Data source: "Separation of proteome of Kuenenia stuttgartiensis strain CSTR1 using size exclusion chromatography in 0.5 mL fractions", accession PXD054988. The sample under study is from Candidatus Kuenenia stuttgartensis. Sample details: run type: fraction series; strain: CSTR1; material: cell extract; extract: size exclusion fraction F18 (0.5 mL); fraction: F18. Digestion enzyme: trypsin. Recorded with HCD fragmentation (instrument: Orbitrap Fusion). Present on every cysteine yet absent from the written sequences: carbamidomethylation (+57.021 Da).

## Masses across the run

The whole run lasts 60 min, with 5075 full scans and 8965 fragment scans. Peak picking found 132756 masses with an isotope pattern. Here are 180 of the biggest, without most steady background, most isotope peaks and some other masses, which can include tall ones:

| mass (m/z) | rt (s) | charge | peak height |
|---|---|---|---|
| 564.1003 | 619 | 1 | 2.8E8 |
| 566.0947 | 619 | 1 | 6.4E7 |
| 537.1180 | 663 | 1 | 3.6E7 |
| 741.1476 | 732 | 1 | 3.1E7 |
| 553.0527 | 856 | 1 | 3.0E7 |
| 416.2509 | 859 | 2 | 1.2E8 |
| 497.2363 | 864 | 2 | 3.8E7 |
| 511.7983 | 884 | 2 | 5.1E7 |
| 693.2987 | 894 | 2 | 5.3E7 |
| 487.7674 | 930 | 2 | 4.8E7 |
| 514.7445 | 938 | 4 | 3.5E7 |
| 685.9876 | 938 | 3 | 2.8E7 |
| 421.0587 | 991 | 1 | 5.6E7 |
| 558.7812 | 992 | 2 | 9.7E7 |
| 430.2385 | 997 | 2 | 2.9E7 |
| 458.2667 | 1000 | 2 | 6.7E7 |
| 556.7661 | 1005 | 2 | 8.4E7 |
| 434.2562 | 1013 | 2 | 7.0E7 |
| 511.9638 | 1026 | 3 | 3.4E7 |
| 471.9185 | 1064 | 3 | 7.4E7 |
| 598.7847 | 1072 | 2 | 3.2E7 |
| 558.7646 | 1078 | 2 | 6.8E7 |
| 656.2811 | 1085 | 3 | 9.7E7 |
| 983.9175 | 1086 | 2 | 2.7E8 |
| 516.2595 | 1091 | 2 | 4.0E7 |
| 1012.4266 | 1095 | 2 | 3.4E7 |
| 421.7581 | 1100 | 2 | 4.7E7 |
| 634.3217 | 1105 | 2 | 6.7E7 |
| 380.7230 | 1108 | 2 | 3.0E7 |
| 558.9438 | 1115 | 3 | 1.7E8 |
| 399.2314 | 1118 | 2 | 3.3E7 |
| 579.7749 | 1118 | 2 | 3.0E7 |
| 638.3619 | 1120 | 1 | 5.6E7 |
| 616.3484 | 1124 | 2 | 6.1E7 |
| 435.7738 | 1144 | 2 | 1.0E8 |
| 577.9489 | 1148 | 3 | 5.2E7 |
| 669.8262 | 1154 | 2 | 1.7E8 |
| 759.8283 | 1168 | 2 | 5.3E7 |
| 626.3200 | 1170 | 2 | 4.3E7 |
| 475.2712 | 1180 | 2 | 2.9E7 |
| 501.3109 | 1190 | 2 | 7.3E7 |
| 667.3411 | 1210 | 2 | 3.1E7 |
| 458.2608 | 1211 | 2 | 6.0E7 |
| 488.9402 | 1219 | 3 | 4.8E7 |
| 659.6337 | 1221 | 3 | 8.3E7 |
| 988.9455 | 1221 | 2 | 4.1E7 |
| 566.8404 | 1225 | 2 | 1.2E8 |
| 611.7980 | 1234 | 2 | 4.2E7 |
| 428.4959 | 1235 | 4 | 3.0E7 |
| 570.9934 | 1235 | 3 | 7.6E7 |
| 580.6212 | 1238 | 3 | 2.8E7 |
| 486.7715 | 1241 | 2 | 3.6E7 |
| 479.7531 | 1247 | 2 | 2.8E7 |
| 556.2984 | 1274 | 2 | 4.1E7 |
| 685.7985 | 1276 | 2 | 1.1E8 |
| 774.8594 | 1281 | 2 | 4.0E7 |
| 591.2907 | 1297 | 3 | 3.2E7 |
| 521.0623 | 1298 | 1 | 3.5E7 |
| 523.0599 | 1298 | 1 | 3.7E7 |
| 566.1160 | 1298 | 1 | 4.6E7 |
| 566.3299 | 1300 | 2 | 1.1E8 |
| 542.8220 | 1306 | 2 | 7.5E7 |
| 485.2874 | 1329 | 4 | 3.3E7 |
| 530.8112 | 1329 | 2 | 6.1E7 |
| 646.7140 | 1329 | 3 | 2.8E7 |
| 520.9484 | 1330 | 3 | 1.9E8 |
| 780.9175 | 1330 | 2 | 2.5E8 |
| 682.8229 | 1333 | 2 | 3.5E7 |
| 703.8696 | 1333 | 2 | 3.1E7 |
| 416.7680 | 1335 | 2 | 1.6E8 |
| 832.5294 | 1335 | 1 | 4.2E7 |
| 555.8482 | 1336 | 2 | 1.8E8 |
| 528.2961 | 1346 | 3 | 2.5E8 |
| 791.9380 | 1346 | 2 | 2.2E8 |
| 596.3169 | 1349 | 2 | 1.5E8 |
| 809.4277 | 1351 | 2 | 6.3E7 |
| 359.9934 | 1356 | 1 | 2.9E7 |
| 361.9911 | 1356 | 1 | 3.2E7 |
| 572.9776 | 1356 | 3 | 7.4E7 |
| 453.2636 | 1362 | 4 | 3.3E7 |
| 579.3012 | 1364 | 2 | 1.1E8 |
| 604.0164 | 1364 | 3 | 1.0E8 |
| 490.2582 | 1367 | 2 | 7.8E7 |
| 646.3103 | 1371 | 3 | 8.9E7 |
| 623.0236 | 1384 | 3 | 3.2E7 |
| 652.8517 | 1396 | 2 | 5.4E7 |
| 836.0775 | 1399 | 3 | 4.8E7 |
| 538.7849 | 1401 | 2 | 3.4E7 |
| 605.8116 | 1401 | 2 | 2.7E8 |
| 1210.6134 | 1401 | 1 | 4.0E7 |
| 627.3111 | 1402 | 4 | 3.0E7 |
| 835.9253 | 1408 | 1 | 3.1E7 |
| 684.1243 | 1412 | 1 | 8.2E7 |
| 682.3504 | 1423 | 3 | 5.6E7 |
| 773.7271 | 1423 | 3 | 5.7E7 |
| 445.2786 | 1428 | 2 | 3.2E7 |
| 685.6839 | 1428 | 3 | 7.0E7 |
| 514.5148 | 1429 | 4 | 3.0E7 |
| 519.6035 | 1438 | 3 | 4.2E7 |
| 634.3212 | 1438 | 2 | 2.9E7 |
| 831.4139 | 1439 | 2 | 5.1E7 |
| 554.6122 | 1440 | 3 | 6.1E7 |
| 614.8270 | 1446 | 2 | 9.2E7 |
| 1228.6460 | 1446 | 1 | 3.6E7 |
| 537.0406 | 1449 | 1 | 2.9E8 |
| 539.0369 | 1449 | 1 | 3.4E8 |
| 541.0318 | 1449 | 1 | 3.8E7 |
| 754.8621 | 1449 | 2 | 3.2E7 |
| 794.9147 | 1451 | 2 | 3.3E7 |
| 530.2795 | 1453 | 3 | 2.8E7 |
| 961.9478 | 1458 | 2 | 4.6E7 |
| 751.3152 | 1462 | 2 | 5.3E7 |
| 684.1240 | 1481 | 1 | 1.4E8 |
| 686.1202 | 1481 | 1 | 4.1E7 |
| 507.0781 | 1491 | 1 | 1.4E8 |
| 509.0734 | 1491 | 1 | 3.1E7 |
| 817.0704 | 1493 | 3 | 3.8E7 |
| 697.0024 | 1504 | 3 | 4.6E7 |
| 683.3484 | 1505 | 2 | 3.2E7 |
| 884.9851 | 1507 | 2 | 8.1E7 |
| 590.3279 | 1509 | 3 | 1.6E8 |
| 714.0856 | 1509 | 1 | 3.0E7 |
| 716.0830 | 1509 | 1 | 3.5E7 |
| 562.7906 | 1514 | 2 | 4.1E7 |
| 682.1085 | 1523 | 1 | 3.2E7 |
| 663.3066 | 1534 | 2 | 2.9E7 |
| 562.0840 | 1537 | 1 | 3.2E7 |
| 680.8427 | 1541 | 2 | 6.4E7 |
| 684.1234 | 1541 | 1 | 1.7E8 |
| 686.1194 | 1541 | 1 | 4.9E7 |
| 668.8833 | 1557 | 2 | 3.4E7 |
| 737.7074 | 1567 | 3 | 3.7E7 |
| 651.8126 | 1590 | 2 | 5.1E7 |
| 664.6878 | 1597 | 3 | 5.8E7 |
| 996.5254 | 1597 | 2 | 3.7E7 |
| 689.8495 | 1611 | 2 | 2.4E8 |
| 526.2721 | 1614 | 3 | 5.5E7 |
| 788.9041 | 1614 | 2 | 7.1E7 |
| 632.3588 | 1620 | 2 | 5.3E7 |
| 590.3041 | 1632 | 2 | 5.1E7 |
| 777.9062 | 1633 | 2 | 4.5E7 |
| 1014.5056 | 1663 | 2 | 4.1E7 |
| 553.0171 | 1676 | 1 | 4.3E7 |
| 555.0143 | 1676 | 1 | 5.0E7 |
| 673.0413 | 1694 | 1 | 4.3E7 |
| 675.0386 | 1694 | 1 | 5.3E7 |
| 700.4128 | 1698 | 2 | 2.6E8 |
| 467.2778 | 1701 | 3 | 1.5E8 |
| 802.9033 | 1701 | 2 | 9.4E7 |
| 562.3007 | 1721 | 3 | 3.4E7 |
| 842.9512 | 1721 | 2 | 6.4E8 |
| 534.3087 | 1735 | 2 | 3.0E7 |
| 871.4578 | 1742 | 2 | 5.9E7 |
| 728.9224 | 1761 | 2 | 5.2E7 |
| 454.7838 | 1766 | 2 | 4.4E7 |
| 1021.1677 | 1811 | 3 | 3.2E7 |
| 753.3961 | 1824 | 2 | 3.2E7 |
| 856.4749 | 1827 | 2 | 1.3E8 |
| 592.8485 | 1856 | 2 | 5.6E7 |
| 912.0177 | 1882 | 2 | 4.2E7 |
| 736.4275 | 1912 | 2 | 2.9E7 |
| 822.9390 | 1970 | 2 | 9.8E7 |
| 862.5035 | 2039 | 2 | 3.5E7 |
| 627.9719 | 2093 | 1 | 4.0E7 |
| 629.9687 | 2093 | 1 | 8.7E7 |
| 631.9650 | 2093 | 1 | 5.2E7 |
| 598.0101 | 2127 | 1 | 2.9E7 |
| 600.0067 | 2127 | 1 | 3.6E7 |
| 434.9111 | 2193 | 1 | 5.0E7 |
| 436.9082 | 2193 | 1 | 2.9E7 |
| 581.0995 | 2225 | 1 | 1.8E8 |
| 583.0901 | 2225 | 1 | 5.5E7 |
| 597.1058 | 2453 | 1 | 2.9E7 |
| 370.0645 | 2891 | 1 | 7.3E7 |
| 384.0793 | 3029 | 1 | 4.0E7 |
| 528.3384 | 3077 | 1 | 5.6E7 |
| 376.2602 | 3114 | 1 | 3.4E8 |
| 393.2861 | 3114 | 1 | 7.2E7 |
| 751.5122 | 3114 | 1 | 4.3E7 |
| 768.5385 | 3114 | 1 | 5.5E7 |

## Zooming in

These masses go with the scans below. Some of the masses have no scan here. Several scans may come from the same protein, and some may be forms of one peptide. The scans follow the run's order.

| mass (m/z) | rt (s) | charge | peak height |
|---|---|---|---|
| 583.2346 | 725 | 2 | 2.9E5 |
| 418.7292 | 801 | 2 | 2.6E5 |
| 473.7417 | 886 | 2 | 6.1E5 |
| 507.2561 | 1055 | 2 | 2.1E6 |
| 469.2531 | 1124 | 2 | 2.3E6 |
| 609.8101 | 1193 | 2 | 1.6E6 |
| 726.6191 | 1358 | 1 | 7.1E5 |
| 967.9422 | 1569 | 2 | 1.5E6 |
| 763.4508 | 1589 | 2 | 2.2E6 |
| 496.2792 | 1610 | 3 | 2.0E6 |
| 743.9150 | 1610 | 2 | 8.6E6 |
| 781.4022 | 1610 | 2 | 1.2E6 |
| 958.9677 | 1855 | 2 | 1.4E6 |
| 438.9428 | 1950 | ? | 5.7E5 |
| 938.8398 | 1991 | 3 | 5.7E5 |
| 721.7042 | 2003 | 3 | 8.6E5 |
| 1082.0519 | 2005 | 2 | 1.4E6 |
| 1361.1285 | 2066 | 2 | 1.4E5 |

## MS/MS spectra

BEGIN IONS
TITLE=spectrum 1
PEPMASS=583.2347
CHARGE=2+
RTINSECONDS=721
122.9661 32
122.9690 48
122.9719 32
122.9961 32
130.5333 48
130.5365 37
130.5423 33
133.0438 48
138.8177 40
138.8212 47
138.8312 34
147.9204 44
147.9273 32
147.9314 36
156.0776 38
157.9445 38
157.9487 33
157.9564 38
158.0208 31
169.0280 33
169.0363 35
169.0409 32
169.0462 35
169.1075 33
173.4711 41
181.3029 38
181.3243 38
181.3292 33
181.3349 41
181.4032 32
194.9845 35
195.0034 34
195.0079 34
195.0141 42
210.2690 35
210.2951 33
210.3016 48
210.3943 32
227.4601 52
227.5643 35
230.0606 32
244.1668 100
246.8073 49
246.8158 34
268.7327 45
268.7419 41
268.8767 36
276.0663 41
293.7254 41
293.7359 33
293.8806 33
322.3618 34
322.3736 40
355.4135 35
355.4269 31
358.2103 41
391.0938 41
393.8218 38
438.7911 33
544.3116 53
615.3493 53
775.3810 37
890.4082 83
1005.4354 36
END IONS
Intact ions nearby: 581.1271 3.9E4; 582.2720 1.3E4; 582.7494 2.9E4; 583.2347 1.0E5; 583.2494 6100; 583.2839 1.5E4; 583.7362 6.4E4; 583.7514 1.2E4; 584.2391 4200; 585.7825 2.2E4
Top hit: CDDCASVNPK (prob. 99%)
Source protein: DZANK-type domain-containing protein (KsCSTR_06580, Q1PZT3, Kuenenia stuttgartiensis)
Peak labels: y2+ at 244.1668 | y3+ at 358.2103 | y5+ at 544.3116 | y6+ at 615.3493 | y7+ at 775.3810 | y8+ at 890.4082 | y9+ at 1005.4354 | b2+ at 276.0663 | b3+ at 391.0938 | a1+ at 133.0438

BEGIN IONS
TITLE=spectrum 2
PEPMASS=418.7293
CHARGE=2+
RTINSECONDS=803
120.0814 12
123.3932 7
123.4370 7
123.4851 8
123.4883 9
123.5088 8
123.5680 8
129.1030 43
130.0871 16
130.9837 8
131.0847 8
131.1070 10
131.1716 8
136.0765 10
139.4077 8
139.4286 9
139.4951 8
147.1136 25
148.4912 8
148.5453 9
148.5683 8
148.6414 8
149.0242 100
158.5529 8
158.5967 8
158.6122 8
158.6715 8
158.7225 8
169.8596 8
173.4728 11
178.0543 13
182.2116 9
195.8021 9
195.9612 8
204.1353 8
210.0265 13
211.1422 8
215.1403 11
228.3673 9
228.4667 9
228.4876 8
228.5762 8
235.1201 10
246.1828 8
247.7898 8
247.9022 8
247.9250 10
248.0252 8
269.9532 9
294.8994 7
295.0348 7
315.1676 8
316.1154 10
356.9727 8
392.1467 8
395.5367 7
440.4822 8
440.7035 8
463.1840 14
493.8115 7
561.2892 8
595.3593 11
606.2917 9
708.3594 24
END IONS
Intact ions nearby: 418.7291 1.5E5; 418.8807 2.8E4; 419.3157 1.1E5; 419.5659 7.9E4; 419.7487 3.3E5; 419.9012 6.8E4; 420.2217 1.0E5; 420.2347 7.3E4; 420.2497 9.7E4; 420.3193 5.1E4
Top hit: KFDEAVK (prob. 90%)
Source protein: Conserved hypothetical thioredoxin protein (KsCSTR_03830, Q1PXU8, Kuenenia stuttgartiensis)
Peak labels: y1+ at 147.1136 | y2+ at 246.1828 | y5+ at 561.2892 | y6+ at 708.3594 | y1-H2O+ at 129.1030 | y1-NH3+ at 130.0871 | F immonium at 120.0814

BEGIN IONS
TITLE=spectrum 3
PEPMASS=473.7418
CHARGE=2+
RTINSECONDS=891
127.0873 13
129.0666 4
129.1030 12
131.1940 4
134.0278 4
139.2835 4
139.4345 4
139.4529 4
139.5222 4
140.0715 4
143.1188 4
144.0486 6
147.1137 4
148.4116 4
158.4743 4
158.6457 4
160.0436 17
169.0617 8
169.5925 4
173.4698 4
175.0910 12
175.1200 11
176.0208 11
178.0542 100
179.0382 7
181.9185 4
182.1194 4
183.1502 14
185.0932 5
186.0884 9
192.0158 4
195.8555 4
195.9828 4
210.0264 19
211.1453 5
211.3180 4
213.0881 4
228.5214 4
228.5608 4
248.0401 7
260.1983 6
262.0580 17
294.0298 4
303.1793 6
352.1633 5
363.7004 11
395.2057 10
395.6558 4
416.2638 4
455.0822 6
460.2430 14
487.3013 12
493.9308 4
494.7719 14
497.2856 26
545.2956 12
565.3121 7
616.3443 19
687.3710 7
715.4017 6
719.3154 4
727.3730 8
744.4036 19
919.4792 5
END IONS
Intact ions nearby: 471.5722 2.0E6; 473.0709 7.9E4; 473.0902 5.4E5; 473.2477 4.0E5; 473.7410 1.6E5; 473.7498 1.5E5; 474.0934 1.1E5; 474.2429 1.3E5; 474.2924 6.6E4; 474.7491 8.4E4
Top hit: AMQEALQR (prob. 99%)
Source protein: 3-oxoacyl-(Acyl-carrier-protein) synthase, KASII (fabB, Q1Q0M9, Kuenenia stuttgartiensis)
Peak labels: y1+ at 175.1200 | y2+ at 303.1793 | y3+ at 416.2638 | y4+ at 487.3013 | y5+ at 616.3443 | y6+ at 744.4036 | y6-NH3+ at 727.3730 | y6-H2O++ at 363.7004 | a2+ at 175.0910

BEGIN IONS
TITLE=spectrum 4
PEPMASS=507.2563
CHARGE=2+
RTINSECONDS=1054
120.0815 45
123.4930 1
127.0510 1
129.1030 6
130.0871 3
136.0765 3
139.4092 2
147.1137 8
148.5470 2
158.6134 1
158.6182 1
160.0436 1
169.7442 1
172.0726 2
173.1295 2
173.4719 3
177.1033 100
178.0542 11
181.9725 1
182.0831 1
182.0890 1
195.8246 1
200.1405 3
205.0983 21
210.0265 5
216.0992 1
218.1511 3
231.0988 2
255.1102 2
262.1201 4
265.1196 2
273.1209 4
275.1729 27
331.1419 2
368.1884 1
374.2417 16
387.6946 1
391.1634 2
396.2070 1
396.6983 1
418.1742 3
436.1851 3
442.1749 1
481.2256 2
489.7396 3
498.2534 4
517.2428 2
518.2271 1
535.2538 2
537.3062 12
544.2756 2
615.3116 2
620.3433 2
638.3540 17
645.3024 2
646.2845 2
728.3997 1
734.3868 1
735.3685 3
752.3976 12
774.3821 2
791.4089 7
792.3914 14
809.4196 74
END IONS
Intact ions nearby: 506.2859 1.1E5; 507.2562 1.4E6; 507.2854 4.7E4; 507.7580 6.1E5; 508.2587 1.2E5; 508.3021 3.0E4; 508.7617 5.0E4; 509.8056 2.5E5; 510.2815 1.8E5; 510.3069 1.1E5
Top hit: GFGNTYVGAK (prob. 99%)
Source protein: 3-oxoacyl-(Acyl-carrier-protein) synthase, KASII (fabB, Q1Q0M9, Kuenenia stuttgartiensis)
Peak labels: y1+ at 147.1137 | y2+ at 218.1511 | y3+ at 275.1729 | y4+ at 374.2417 | y5+ at 537.3062 | y6+ at 638.3540 | y7+ at 752.3976 | y8+ at 809.4196 | b2+ at 205.0983 | b3+ at 262.1201 | y1-H2O+ at 129.1030 | y1-NH3+ at 130.0871 | y2-H2O+ at 200.1405 | y6-H2O+ at 620.3433 | y7-H2O+ at 734.3868 | y7-NH3+ at 735.3685 | y7-NH3++ at 368.1884 | y8-H2O+ at 791.4089 | y8-NH3+ at 792.3914 | y8-H2O++ at 396.2070 | y8-NH3++ at 396.6983 | a2+ at 177.1033 | p-H2O++ at 498.2534 | GN internal at 172.0726 | NT internal at 216.0992 | GNT-H2O internal at 255.1102 | TY internal at 265.1196 | GNT internal at 273.1209 | GNTY internal at 436.1851 | F immonium at 120.0815 | Y immonium at 136.0765

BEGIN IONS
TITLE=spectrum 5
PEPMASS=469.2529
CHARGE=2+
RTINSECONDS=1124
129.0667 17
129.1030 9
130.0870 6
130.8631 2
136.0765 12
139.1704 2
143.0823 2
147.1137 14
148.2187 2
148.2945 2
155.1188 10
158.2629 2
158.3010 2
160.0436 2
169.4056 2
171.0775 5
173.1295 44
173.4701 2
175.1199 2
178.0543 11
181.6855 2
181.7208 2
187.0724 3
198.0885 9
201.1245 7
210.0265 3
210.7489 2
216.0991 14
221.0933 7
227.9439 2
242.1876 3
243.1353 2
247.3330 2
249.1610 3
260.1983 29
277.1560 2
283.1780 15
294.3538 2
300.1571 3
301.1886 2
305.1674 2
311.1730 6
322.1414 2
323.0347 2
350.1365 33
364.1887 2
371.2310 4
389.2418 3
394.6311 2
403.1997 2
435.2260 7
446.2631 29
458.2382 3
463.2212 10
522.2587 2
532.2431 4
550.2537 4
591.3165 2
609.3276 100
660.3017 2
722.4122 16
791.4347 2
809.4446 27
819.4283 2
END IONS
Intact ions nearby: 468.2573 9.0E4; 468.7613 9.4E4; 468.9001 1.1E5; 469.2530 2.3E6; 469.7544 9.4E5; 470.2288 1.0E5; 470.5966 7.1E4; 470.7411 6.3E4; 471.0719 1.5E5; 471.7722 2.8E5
Top hit: GASIYGEIK (prob. 99%)
Source protein: 3-oxoacyl-(Acyl-carrier-protein) synthase, KASII (fabB, Q1Q0M9, Kuenenia stuttgartiensis)
Peak labels: y1+ at 147.1137 | y2+ at 260.1983 | y3+ at 389.2418 | y4+ at 446.2631 | y5+ at 609.3276 | y5++ at 305.1674 | y6+ at 722.4122 | y7+ at 809.4446 | b2+ at 129.0667 | b3+ at 216.0991 | y1-H2O+ at 129.1030 | y1-NH3+ at 130.0870 | y2-H2O+ at 242.1876 | y3-H2O+ at 371.2310 | y5-H2O+ at 591.3165 | y7-H2O+ at 791.4347 | b3-H2O+ at 198.0885 | b4-H2O+ at 311.1730 | b7-H2O+ at 660.3017 | SI-CO internal at 173.1295 | GE internal at 187.0724 | SI internal at 201.1245 | YG internal at 221.0933 | EI internal at 243.1353 | IY-CO internal at 249.1610 | IY internal at 277.1560 | GEI internal at 300.1571 | YGE internal at 350.1365 | SIY internal at 364.1887 | ASIY internal at 435.2260 | IYGE internal at 463.2212 | Y immonium at 136.0765

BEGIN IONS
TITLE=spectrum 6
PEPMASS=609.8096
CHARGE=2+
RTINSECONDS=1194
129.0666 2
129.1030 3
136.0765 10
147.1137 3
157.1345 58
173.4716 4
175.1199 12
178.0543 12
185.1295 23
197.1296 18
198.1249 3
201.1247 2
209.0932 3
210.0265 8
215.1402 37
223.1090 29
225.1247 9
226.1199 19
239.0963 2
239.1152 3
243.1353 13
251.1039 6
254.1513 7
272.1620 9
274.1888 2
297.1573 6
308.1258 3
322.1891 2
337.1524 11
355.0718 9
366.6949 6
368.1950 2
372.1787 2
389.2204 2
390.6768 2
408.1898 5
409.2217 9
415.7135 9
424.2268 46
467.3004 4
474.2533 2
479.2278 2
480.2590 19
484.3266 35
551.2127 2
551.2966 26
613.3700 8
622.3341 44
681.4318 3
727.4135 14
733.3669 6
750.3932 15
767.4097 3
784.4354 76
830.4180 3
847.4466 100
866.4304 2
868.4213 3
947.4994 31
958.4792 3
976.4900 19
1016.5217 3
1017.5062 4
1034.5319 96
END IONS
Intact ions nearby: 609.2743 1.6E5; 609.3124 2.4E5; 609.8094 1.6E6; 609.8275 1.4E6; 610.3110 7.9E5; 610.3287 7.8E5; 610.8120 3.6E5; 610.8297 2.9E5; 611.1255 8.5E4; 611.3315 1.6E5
Top hit: EIEPQAAASFR (prob. 99%)
Source protein: Conserved hypothetical thioredoxin protein (KsCSTR_03830, Q1PXU8, Kuenenia stuttgartiensis)
Peak labels: y1+ at 175.1199 | y2+ at 322.1891 | y3+ at 409.2217 | y4+ at 480.2590 | y5+ at 551.2966 | y6+ at 622.3341 | y7+ at 750.3932 | y8+ at 847.4466 | y8++ at 424.2268 | y9+ at 976.4900 | b2+ at 243.1353 | b3+ at 372.1787 | y7-NH3+ at 733.3669 | y7-H2O++ at 366.6949 | y8-NH3+ at 830.4180 | y8-NH3++ at 415.7135 | y9-H2O+ at 958.4792 | b2-H2O+ at 225.1247 | a2+ at 215.1402 | PQ-CO internal at 198.1249 | PQ internal at 226.1199 | PQA internal at 297.1573 | PQAA internal at 368.1950
Probable second peptide in the scan: AISYGNEPIVR, 2+, precursor 609.83. Ions: b2+ at 185.1295 | b3+ at 272.1620 | y2+ at 274.1888 | y4+ at 484.3266 | y5+ at 613.3700 | y6+ at 727.4135 | y7+ at 784.4354 | y8+ at 947.4994 | y9+ at 1034.5319

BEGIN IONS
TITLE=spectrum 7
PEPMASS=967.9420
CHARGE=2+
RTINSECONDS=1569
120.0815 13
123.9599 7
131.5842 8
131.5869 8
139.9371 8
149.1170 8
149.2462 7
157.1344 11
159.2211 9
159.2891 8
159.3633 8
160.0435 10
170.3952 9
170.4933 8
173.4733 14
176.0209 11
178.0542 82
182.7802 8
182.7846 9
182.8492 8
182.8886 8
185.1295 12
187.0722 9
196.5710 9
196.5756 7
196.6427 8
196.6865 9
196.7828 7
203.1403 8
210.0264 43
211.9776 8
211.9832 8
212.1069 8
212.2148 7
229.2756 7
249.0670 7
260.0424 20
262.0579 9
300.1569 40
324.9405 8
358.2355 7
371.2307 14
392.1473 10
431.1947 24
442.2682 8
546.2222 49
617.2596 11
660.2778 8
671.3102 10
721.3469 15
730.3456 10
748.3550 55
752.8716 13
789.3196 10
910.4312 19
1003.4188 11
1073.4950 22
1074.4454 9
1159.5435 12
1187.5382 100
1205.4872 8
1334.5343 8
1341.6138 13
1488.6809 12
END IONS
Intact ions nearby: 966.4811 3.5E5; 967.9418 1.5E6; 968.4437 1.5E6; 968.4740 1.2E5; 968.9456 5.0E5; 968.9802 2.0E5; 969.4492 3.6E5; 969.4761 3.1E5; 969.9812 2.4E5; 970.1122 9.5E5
Top hit: IADVESSAHYNPGFEDAL (prob. 90%)
Source protein: DZANK-type domain-containing protein (KsCSTR_06580, Q1PZT3, Kuenenia stuttgartiensis)
Peak labels: y2+ at 203.1403 | y7+ at 748.3550 | b2+ at 185.1295 | b3+ at 300.1569 | b9+ at 910.4312 | b10+ at 1073.4950 | b11+ at 1187.5382 | b13+ at 1341.6138 | b13++ at 671.3102 | b14+ at 1488.6809 | y7-H2O+ at 730.3456 | a2+ at 157.1344 | a11+ at 1159.5435 | FED internal at 392.1473 | PGFE internal at 431.1947 | PGFED internal at 546.2222 | PGFEDA internal at 617.2596 | F immonium at 120.0815

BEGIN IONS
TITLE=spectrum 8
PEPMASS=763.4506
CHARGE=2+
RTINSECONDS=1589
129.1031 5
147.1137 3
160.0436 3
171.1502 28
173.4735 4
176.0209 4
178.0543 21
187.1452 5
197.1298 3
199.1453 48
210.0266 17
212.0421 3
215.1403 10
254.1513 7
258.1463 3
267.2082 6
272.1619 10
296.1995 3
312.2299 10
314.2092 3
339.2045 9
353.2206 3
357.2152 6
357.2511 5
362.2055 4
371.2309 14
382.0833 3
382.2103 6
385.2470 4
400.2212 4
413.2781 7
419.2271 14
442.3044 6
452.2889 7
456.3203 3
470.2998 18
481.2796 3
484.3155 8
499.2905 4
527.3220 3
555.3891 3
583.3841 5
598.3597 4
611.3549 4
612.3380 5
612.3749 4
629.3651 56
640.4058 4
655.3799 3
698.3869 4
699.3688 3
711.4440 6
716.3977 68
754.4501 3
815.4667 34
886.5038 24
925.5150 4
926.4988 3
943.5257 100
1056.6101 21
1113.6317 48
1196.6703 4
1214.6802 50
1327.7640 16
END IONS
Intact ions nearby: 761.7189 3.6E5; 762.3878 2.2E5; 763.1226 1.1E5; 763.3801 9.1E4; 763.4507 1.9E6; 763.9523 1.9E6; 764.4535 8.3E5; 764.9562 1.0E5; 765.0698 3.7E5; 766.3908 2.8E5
Top hit: VVITGLGAVSPLGNTK (prob. 99%)
Source protein: 3-oxoacyl-(Acyl-carrier-protein) synthase, KASII (fabB, Q1Q0M9, Kuenenia stuttgartiensis)
Peak labels: y1+ at 147.1137 | y3+ at 362.2055 | y4+ at 419.2271 | y6+ at 629.3651 | y7+ at 716.3977 | y8+ at 815.4667 | y9+ at 886.5038 | y10+ at 943.5257 | y11+ at 1056.6101 | y12+ at 1113.6317 | y13+ at 1214.6802 | y14+ at 1327.7640 | b2+ at 199.1453 | b3+ at 312.2299 | b4+ at 413.2781 | b5+ at 470.2998 | b6+ at 583.3841 | b7+ at 640.4058 | b8+ at 711.4440 | y1-H2O+ at 129.1031 | y6-H2O+ at 611.3549 | y6-NH3+ at 612.3380 | y7-H2O+ at 698.3869 | y7-NH3+ at 699.3688 | y10-H2O+ at 925.5150 | y10-NH3+ at 926.4988 | y13-H2O+ at 1196.6703 | y14-H2O++ at 655.3799 | b5-H2O+ at 452.2889 | a2+ at 171.1502 | a5+ at 442.3044 | a6+ at 555.3891 | p-H2O++ at 754.4501 | IT-CO internal at 187.1452 | IT-H2O internal at 197.1298 | IT internal at 215.1403 | ITG-H2O internal at 254.1513 | AVS internal at 258.1463 | ITG internal at 272.1619 | VIT-H2O internal at 296.1995 | VIT internal at 314.2092 | VITG internal at 371.2309 | PLGN internal at 382.2103 | ITGL internal at 385.2470

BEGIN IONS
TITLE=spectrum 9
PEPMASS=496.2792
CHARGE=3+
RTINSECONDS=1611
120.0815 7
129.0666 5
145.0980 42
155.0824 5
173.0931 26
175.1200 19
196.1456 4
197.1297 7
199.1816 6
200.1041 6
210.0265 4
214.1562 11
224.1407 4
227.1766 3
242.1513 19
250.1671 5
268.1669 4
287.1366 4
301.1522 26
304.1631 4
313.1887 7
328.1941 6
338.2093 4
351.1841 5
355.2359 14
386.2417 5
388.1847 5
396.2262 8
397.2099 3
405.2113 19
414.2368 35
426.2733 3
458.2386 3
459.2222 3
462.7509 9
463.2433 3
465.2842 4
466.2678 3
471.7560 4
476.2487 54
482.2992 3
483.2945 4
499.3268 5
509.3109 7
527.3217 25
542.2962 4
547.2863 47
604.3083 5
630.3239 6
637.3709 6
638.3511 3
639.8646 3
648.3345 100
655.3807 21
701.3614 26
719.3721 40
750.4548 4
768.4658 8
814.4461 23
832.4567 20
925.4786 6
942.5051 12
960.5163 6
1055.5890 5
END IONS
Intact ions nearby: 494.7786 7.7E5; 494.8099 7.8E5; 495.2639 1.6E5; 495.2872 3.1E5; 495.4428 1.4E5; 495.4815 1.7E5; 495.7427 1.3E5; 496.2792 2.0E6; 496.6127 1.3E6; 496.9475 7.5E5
Top hit: TAQLIQLATAATER (prob. 99%)
Source protein: Carboxymuconolactone decarboxylase-like domain-containing protein (KsCSTR_20850, Q1Q2W3, Kuenenia stuttgartiensis)
Peak labels: y1+ at 175.1200 | y2+ at 304.1631 | y3+ at 405.2113 | y4+ at 476.2487 | y5+ at 547.2863 | y6+ at 648.3345 | y7+ at 719.3721 | y8+ at 832.4567 | y9+ at 960.5163 | b2+ at 173.0931 | b3+ at 301.1522 | b4+ at 414.2368 | b5+ at 527.3217 | b6+ at 655.3807 | b7+ at 768.4658 | y2-NH3+ at 287.1366 | y3-NH3+ at 388.1847 | y4-H2O+ at 458.2386 | y4-NH3+ at 459.2222 | y6-H2O+ at 630.3239 | y7-H2O+ at 701.3614 | y7-H2O++ at 351.1841 | y8-H2O+ at 814.4461 | y9-H2O+ at 942.5051 | y9-H2O++ at 471.7560 | y10-H2O+ at 1055.5890 | b2-H2O+ at 155.0824 | b4-H2O+ at 396.2262 | b4-NH3+ at 397.2099 | b5-H2O+ at 509.3109 | b6-H2O+ at 637.3709 | b6-NH3+ at 638.3511 | b7-H2O+ at 750.4548 | a2+ at 145.0980 | a4+ at 386.2417 | a5+ at 499.3268 | LI-CO internal at 199.1816 | AQ internal at 200.1041 | QL-CO internal at 214.1562 | LI internal at 227.1766 | QL internal at 242.1513 | AQL internal at 313.1887 | QLI internal at 355.2359 | AQLI internal at 426.2733 | QLIQ internal at 483.2945

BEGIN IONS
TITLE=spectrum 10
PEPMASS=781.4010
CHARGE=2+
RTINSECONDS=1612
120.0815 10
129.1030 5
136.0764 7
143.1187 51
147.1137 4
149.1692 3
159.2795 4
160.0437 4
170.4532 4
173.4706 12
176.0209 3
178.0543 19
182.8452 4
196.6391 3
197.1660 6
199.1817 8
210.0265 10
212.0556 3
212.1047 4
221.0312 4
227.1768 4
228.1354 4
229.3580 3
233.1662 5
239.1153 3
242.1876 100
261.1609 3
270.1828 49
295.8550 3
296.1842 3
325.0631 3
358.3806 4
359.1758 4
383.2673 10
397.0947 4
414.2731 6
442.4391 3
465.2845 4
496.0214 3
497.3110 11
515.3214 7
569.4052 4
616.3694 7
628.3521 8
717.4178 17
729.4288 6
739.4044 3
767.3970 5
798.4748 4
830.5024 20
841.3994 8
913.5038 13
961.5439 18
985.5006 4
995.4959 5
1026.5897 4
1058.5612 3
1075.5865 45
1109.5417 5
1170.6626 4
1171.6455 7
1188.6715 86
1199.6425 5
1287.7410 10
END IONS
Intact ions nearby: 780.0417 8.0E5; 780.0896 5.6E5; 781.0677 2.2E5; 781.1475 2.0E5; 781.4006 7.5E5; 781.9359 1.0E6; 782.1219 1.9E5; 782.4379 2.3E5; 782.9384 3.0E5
Top hit: none found

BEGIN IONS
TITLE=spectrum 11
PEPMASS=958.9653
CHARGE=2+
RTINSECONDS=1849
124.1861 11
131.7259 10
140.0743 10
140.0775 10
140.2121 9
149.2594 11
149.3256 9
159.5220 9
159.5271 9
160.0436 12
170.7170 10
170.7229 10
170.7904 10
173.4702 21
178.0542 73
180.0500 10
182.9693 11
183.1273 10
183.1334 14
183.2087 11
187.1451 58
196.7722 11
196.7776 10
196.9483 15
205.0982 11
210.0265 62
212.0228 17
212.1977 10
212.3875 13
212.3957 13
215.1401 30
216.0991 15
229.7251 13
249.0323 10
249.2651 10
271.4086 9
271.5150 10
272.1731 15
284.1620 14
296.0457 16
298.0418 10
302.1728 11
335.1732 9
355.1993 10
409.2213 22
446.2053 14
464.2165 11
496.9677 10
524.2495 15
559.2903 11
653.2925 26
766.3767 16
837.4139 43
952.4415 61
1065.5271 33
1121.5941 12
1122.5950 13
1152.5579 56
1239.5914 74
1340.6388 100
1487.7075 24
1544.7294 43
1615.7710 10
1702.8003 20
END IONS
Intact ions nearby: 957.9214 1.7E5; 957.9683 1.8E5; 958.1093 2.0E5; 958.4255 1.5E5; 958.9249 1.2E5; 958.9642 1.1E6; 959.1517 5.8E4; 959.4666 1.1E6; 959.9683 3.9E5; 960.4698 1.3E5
Top hit: TISAGFTSSIDAIEDAYR (prob. 99%)
Source protein: 3-oxoacyl-(Acyl-carrier-protein) synthase, KASII (fabB, Q1Q0M9, Kuenenia stuttgartiensis)
Peak labels: y3+ at 409.2213 | y4+ at 524.2495 | y5+ at 653.2925 | y6+ at 766.3767 | y7+ at 837.4139 | y8+ at 952.4415 | y9+ at 1065.5271 | y10+ at 1152.5579 | y11+ at 1239.5914 | y12+ at 1340.6388 | y13+ at 1487.7075 | y14+ at 1544.7294 | y15+ at 1615.7710 | y16+ at 1702.8003 | b2+ at 215.1401 | b3+ at 302.1728 | b3-H2O+ at 284.1620 | b4-H2O+ at 355.1993 | b6-H2O+ at 559.2903 | a2+ at 187.1451 | GF internal at 205.0982 | SAG internal at 216.0991

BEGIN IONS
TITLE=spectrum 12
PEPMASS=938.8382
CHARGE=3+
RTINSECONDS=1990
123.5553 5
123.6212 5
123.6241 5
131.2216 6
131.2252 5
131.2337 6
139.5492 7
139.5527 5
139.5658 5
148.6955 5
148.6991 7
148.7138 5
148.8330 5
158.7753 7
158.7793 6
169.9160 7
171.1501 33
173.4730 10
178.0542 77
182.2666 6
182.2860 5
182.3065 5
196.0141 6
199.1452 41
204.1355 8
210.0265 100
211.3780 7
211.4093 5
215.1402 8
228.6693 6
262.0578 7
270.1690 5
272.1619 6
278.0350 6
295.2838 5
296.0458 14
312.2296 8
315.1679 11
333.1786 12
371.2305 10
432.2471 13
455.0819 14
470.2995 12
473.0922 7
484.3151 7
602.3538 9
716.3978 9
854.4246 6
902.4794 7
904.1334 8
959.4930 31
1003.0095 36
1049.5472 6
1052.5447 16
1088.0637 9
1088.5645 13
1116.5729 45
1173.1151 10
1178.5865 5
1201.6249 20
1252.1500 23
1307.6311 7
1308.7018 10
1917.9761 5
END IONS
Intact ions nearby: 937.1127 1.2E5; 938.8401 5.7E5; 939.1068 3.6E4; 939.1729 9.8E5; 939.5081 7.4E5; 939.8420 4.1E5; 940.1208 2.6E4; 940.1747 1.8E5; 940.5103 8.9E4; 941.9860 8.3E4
Compared with scan 8, this peptide measures about 1288.61 Da heavier. Shared peaks include scan 8's b2+, b3+ and b5+. Moved by the same mass: scan 8's y6+ to 1917.9761 (y17+ here).
Top hit: VVITGLGAVSPLGNTKEEFWNGLVEGK (prob. 99%)
Source protein: 3-oxoacyl-(Acyl-carrier-protein) synthase, KASII (fabB, Q1Q0M9, Kuenenia stuttgartiensis)
Peak labels: y2+ at 204.1355 | y3+ at 333.1786 | y4+ at 432.2471 | y6+ at 602.3538 | y7+ at 716.3978 | y8+ at 902.4794 | y9+ at 1049.5472 | y10+ at 1178.5865 | y11+ at 1307.6311 | y15++ at 854.4246 | y17+ at 1917.9761 | y17++ at 959.4930 | y18++ at 1003.0095 | y19++ at 1052.5447 | y20++ at 1088.0637 | y21++ at 1116.5729 | y22++ at 1173.1151 | y23++ at 1201.6249 | y24++ at 1252.1500 | y25++ at 1308.7018 | b2+ at 199.1452 | b3+ at 312.2296 | b5+ at 470.2995 | y3-H2O+ at 315.1679 | a2+ at 171.1501 | IT internal at 215.1402 | ITG internal at 272.1619 | VITG internal at 371.2305 | y20++ isotope at 1088.5645

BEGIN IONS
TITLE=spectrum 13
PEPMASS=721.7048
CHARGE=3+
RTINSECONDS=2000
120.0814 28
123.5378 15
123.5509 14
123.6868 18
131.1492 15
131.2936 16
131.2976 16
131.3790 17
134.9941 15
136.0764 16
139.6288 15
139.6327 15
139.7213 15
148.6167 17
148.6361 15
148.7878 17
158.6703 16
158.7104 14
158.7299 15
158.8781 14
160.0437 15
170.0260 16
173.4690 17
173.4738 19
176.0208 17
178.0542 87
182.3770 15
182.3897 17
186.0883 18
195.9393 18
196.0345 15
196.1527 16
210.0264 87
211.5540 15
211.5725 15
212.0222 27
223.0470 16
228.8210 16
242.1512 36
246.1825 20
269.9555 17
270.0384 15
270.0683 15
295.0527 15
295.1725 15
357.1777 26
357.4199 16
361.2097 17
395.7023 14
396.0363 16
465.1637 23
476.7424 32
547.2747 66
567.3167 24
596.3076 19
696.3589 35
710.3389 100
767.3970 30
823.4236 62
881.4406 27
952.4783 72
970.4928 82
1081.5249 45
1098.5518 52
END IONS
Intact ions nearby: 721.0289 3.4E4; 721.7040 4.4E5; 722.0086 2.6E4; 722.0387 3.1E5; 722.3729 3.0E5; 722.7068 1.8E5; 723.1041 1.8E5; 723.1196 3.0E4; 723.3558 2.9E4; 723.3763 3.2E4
Top hit: IQDPIEANAIQFLYGEDVK (prob. 99%)
Source protein: 3-oxoacyl-(Acyl-carrier-protein) synthase, KASII (fabB, Q1Q0M9, Kuenenia stuttgartiensis)
Peak labels: y2+ at 246.1825 | y3+ at 361.2097 | y5+ at 547.2747 | y6+ at 710.3389 | y7+ at 823.4236 | y8+ at 970.4928 | y9+ at 1098.5518 | b2+ at 242.1512 | b3+ at 357.1777 | b5+ at 567.3167 | b6+ at 696.3589 | b7+ at 767.3970 | b8+ at 881.4406 | b9+ at 952.4783 | y8-H2O++ at 476.7424 | y9-NH3+ at 1081.5249 | AN internal at 186.0883 | YGED internal at 465.1637 | PIEANA internal at 596.3076 | F immonium at 120.0814 | Y immonium at 136.0764

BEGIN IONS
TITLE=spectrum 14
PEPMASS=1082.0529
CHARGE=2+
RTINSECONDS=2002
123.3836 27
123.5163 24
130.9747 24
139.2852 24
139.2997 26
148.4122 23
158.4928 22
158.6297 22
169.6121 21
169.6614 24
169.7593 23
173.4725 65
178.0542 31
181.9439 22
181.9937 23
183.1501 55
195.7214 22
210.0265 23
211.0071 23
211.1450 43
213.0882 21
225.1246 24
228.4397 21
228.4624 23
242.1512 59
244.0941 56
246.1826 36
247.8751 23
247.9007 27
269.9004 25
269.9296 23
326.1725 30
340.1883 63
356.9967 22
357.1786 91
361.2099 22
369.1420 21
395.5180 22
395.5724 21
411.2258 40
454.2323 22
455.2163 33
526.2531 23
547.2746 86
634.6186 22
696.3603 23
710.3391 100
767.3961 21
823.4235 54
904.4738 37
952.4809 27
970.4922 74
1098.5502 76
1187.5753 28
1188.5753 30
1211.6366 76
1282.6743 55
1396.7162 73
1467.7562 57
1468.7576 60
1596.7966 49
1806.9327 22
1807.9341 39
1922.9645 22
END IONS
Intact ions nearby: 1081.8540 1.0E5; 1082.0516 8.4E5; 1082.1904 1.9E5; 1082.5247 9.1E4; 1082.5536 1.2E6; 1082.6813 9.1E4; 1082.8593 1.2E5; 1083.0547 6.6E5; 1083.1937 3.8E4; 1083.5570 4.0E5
The same neutral mass as scan 13, in a different charge state and at about the same time. The peaks in common include scan 13's b9+, y2+, y3+, y5+, y6+, y7+, y8+ and y9+.
Top hit: IQDPIEANAIQFLYGEDVK (prob. 99%)
Source protein: 3-oxoacyl-(Acyl-carrier-protein) synthase, KASII (fabB, Q1Q0M9, Kuenenia stuttgartiensis)
Peak labels: y2+ at 246.1826 | y3+ at 361.2099 | y5+ at 547.2746 | y6+ at 710.3391 | y7+ at 823.4235 | y8+ at 970.4922 | y9+ at 1098.5502 | y10+ at 1211.6366 | y11+ at 1282.6743 | y12+ at 1396.7162 | y13+ at 1467.7562 | y14+ at 1596.7966 | y16+ at 1806.9327 | b2+ at 242.1512 | b3+ at 357.1786 | b4+ at 454.2323 | b6+ at 696.3603 | b7+ at 767.3961 | b9+ at 952.4809 | b2-NH3+ at 225.1246 | PI-CO internal at 183.1501 | PI internal at 211.1450 | DP internal at 213.0882 | QD internal at 244.0941 | DPI internal at 326.1725 | PIE internal at 340.1883 | PIEA internal at 411.2258 | DPIE internal at 455.2163 | y13+ isotope at 1468.7576 | y16+ isotope at 1807.9341

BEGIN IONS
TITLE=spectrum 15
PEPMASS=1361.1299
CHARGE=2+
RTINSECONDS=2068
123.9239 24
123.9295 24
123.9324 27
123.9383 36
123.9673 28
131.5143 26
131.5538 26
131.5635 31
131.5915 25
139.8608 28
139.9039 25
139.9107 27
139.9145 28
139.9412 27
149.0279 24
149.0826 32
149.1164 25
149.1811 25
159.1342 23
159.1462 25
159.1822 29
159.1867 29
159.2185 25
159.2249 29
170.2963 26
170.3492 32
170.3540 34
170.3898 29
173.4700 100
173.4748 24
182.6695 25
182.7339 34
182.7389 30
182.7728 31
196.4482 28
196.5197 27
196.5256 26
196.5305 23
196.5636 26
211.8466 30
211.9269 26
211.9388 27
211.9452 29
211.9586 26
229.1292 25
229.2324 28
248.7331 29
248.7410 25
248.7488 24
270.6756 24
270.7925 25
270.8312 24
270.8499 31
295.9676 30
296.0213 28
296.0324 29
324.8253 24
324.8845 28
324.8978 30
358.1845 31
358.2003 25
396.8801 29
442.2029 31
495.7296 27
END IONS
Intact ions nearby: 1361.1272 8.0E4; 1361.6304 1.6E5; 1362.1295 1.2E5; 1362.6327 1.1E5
Top hit: no confident match

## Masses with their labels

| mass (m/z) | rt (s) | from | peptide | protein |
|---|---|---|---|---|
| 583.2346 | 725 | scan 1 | CDDCASVNPK | DZANK-type domain-containing protein (Q1PZT3) |
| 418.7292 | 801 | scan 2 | KFDEAVK | Conserved hypothetical thioredoxin protein (Q1PXU8) |
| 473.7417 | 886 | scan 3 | AMQEALQR | fabB |
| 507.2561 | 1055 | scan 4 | GFGNTYVGAK | fabB |
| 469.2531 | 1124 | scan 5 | GASIYGEIK | fabB |
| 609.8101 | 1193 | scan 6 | EIEPQAAASFR | Conserved hypothetical thioredoxin protein (Q1PXU8) |
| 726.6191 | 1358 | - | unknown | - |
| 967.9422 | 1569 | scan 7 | IADVESSAHYNPGFEDAL | DZANK-type domain-containing protein (Q1PZT3) |
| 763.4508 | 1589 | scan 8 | VVITGLGAVSPLGNTK | fabB |
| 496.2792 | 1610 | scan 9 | TAQLIQLATAATER | Carboxymuconolactone decarboxylase-like domain-containing protein (Q1Q2W3) |
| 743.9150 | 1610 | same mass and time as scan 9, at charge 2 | TAQLIQLATAATER | Carboxymuconolactone decarboxylase-like domain-containing protein (Q1Q2W3) |
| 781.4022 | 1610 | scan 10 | unknown | - |
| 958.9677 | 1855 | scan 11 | TISAGFTSSIDAIEDAYR | fabB |
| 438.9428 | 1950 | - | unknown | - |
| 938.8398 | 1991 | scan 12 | VVITGLGAVSPLGNTKEEFWNGLVEGK | fabB |
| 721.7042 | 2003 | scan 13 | IQDPIEANAIQFLYGEDVK | fabB |
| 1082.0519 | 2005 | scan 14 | IQDPIEANAIQFLYGEDVK | fabB |
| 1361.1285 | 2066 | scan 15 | unknown | - |

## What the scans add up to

- Scans 1 and 7: 2 peptides of DZANK-type domain-containing protein (KsCSTR_06580, Q1PZT3, Kuenenia stuttgartiensis). These scans cover residues 42-51 and 63-80 of its 80 residues.
- Scans 2 and 6: 2 peptides of Conserved hypothetical thioredoxin protein (KsCSTR_03830, Q1PXU8, Kuenenia stuttgartiensis). These scans cover residues 97-103 and 148-158 of its 314 residues.
- Scans 3, 4, 5, 8, 11, 12, 13 and 14: 7 peptides of 3-oxoacyl-(Acyl-carrier-protein) synthase, KASII (fabB, Q1Q0M9, Kuenenia stuttgartiensis). These scans cover residues 5-31, 158-175, 248-266, 280-287 and 307-325 of its 411 residues.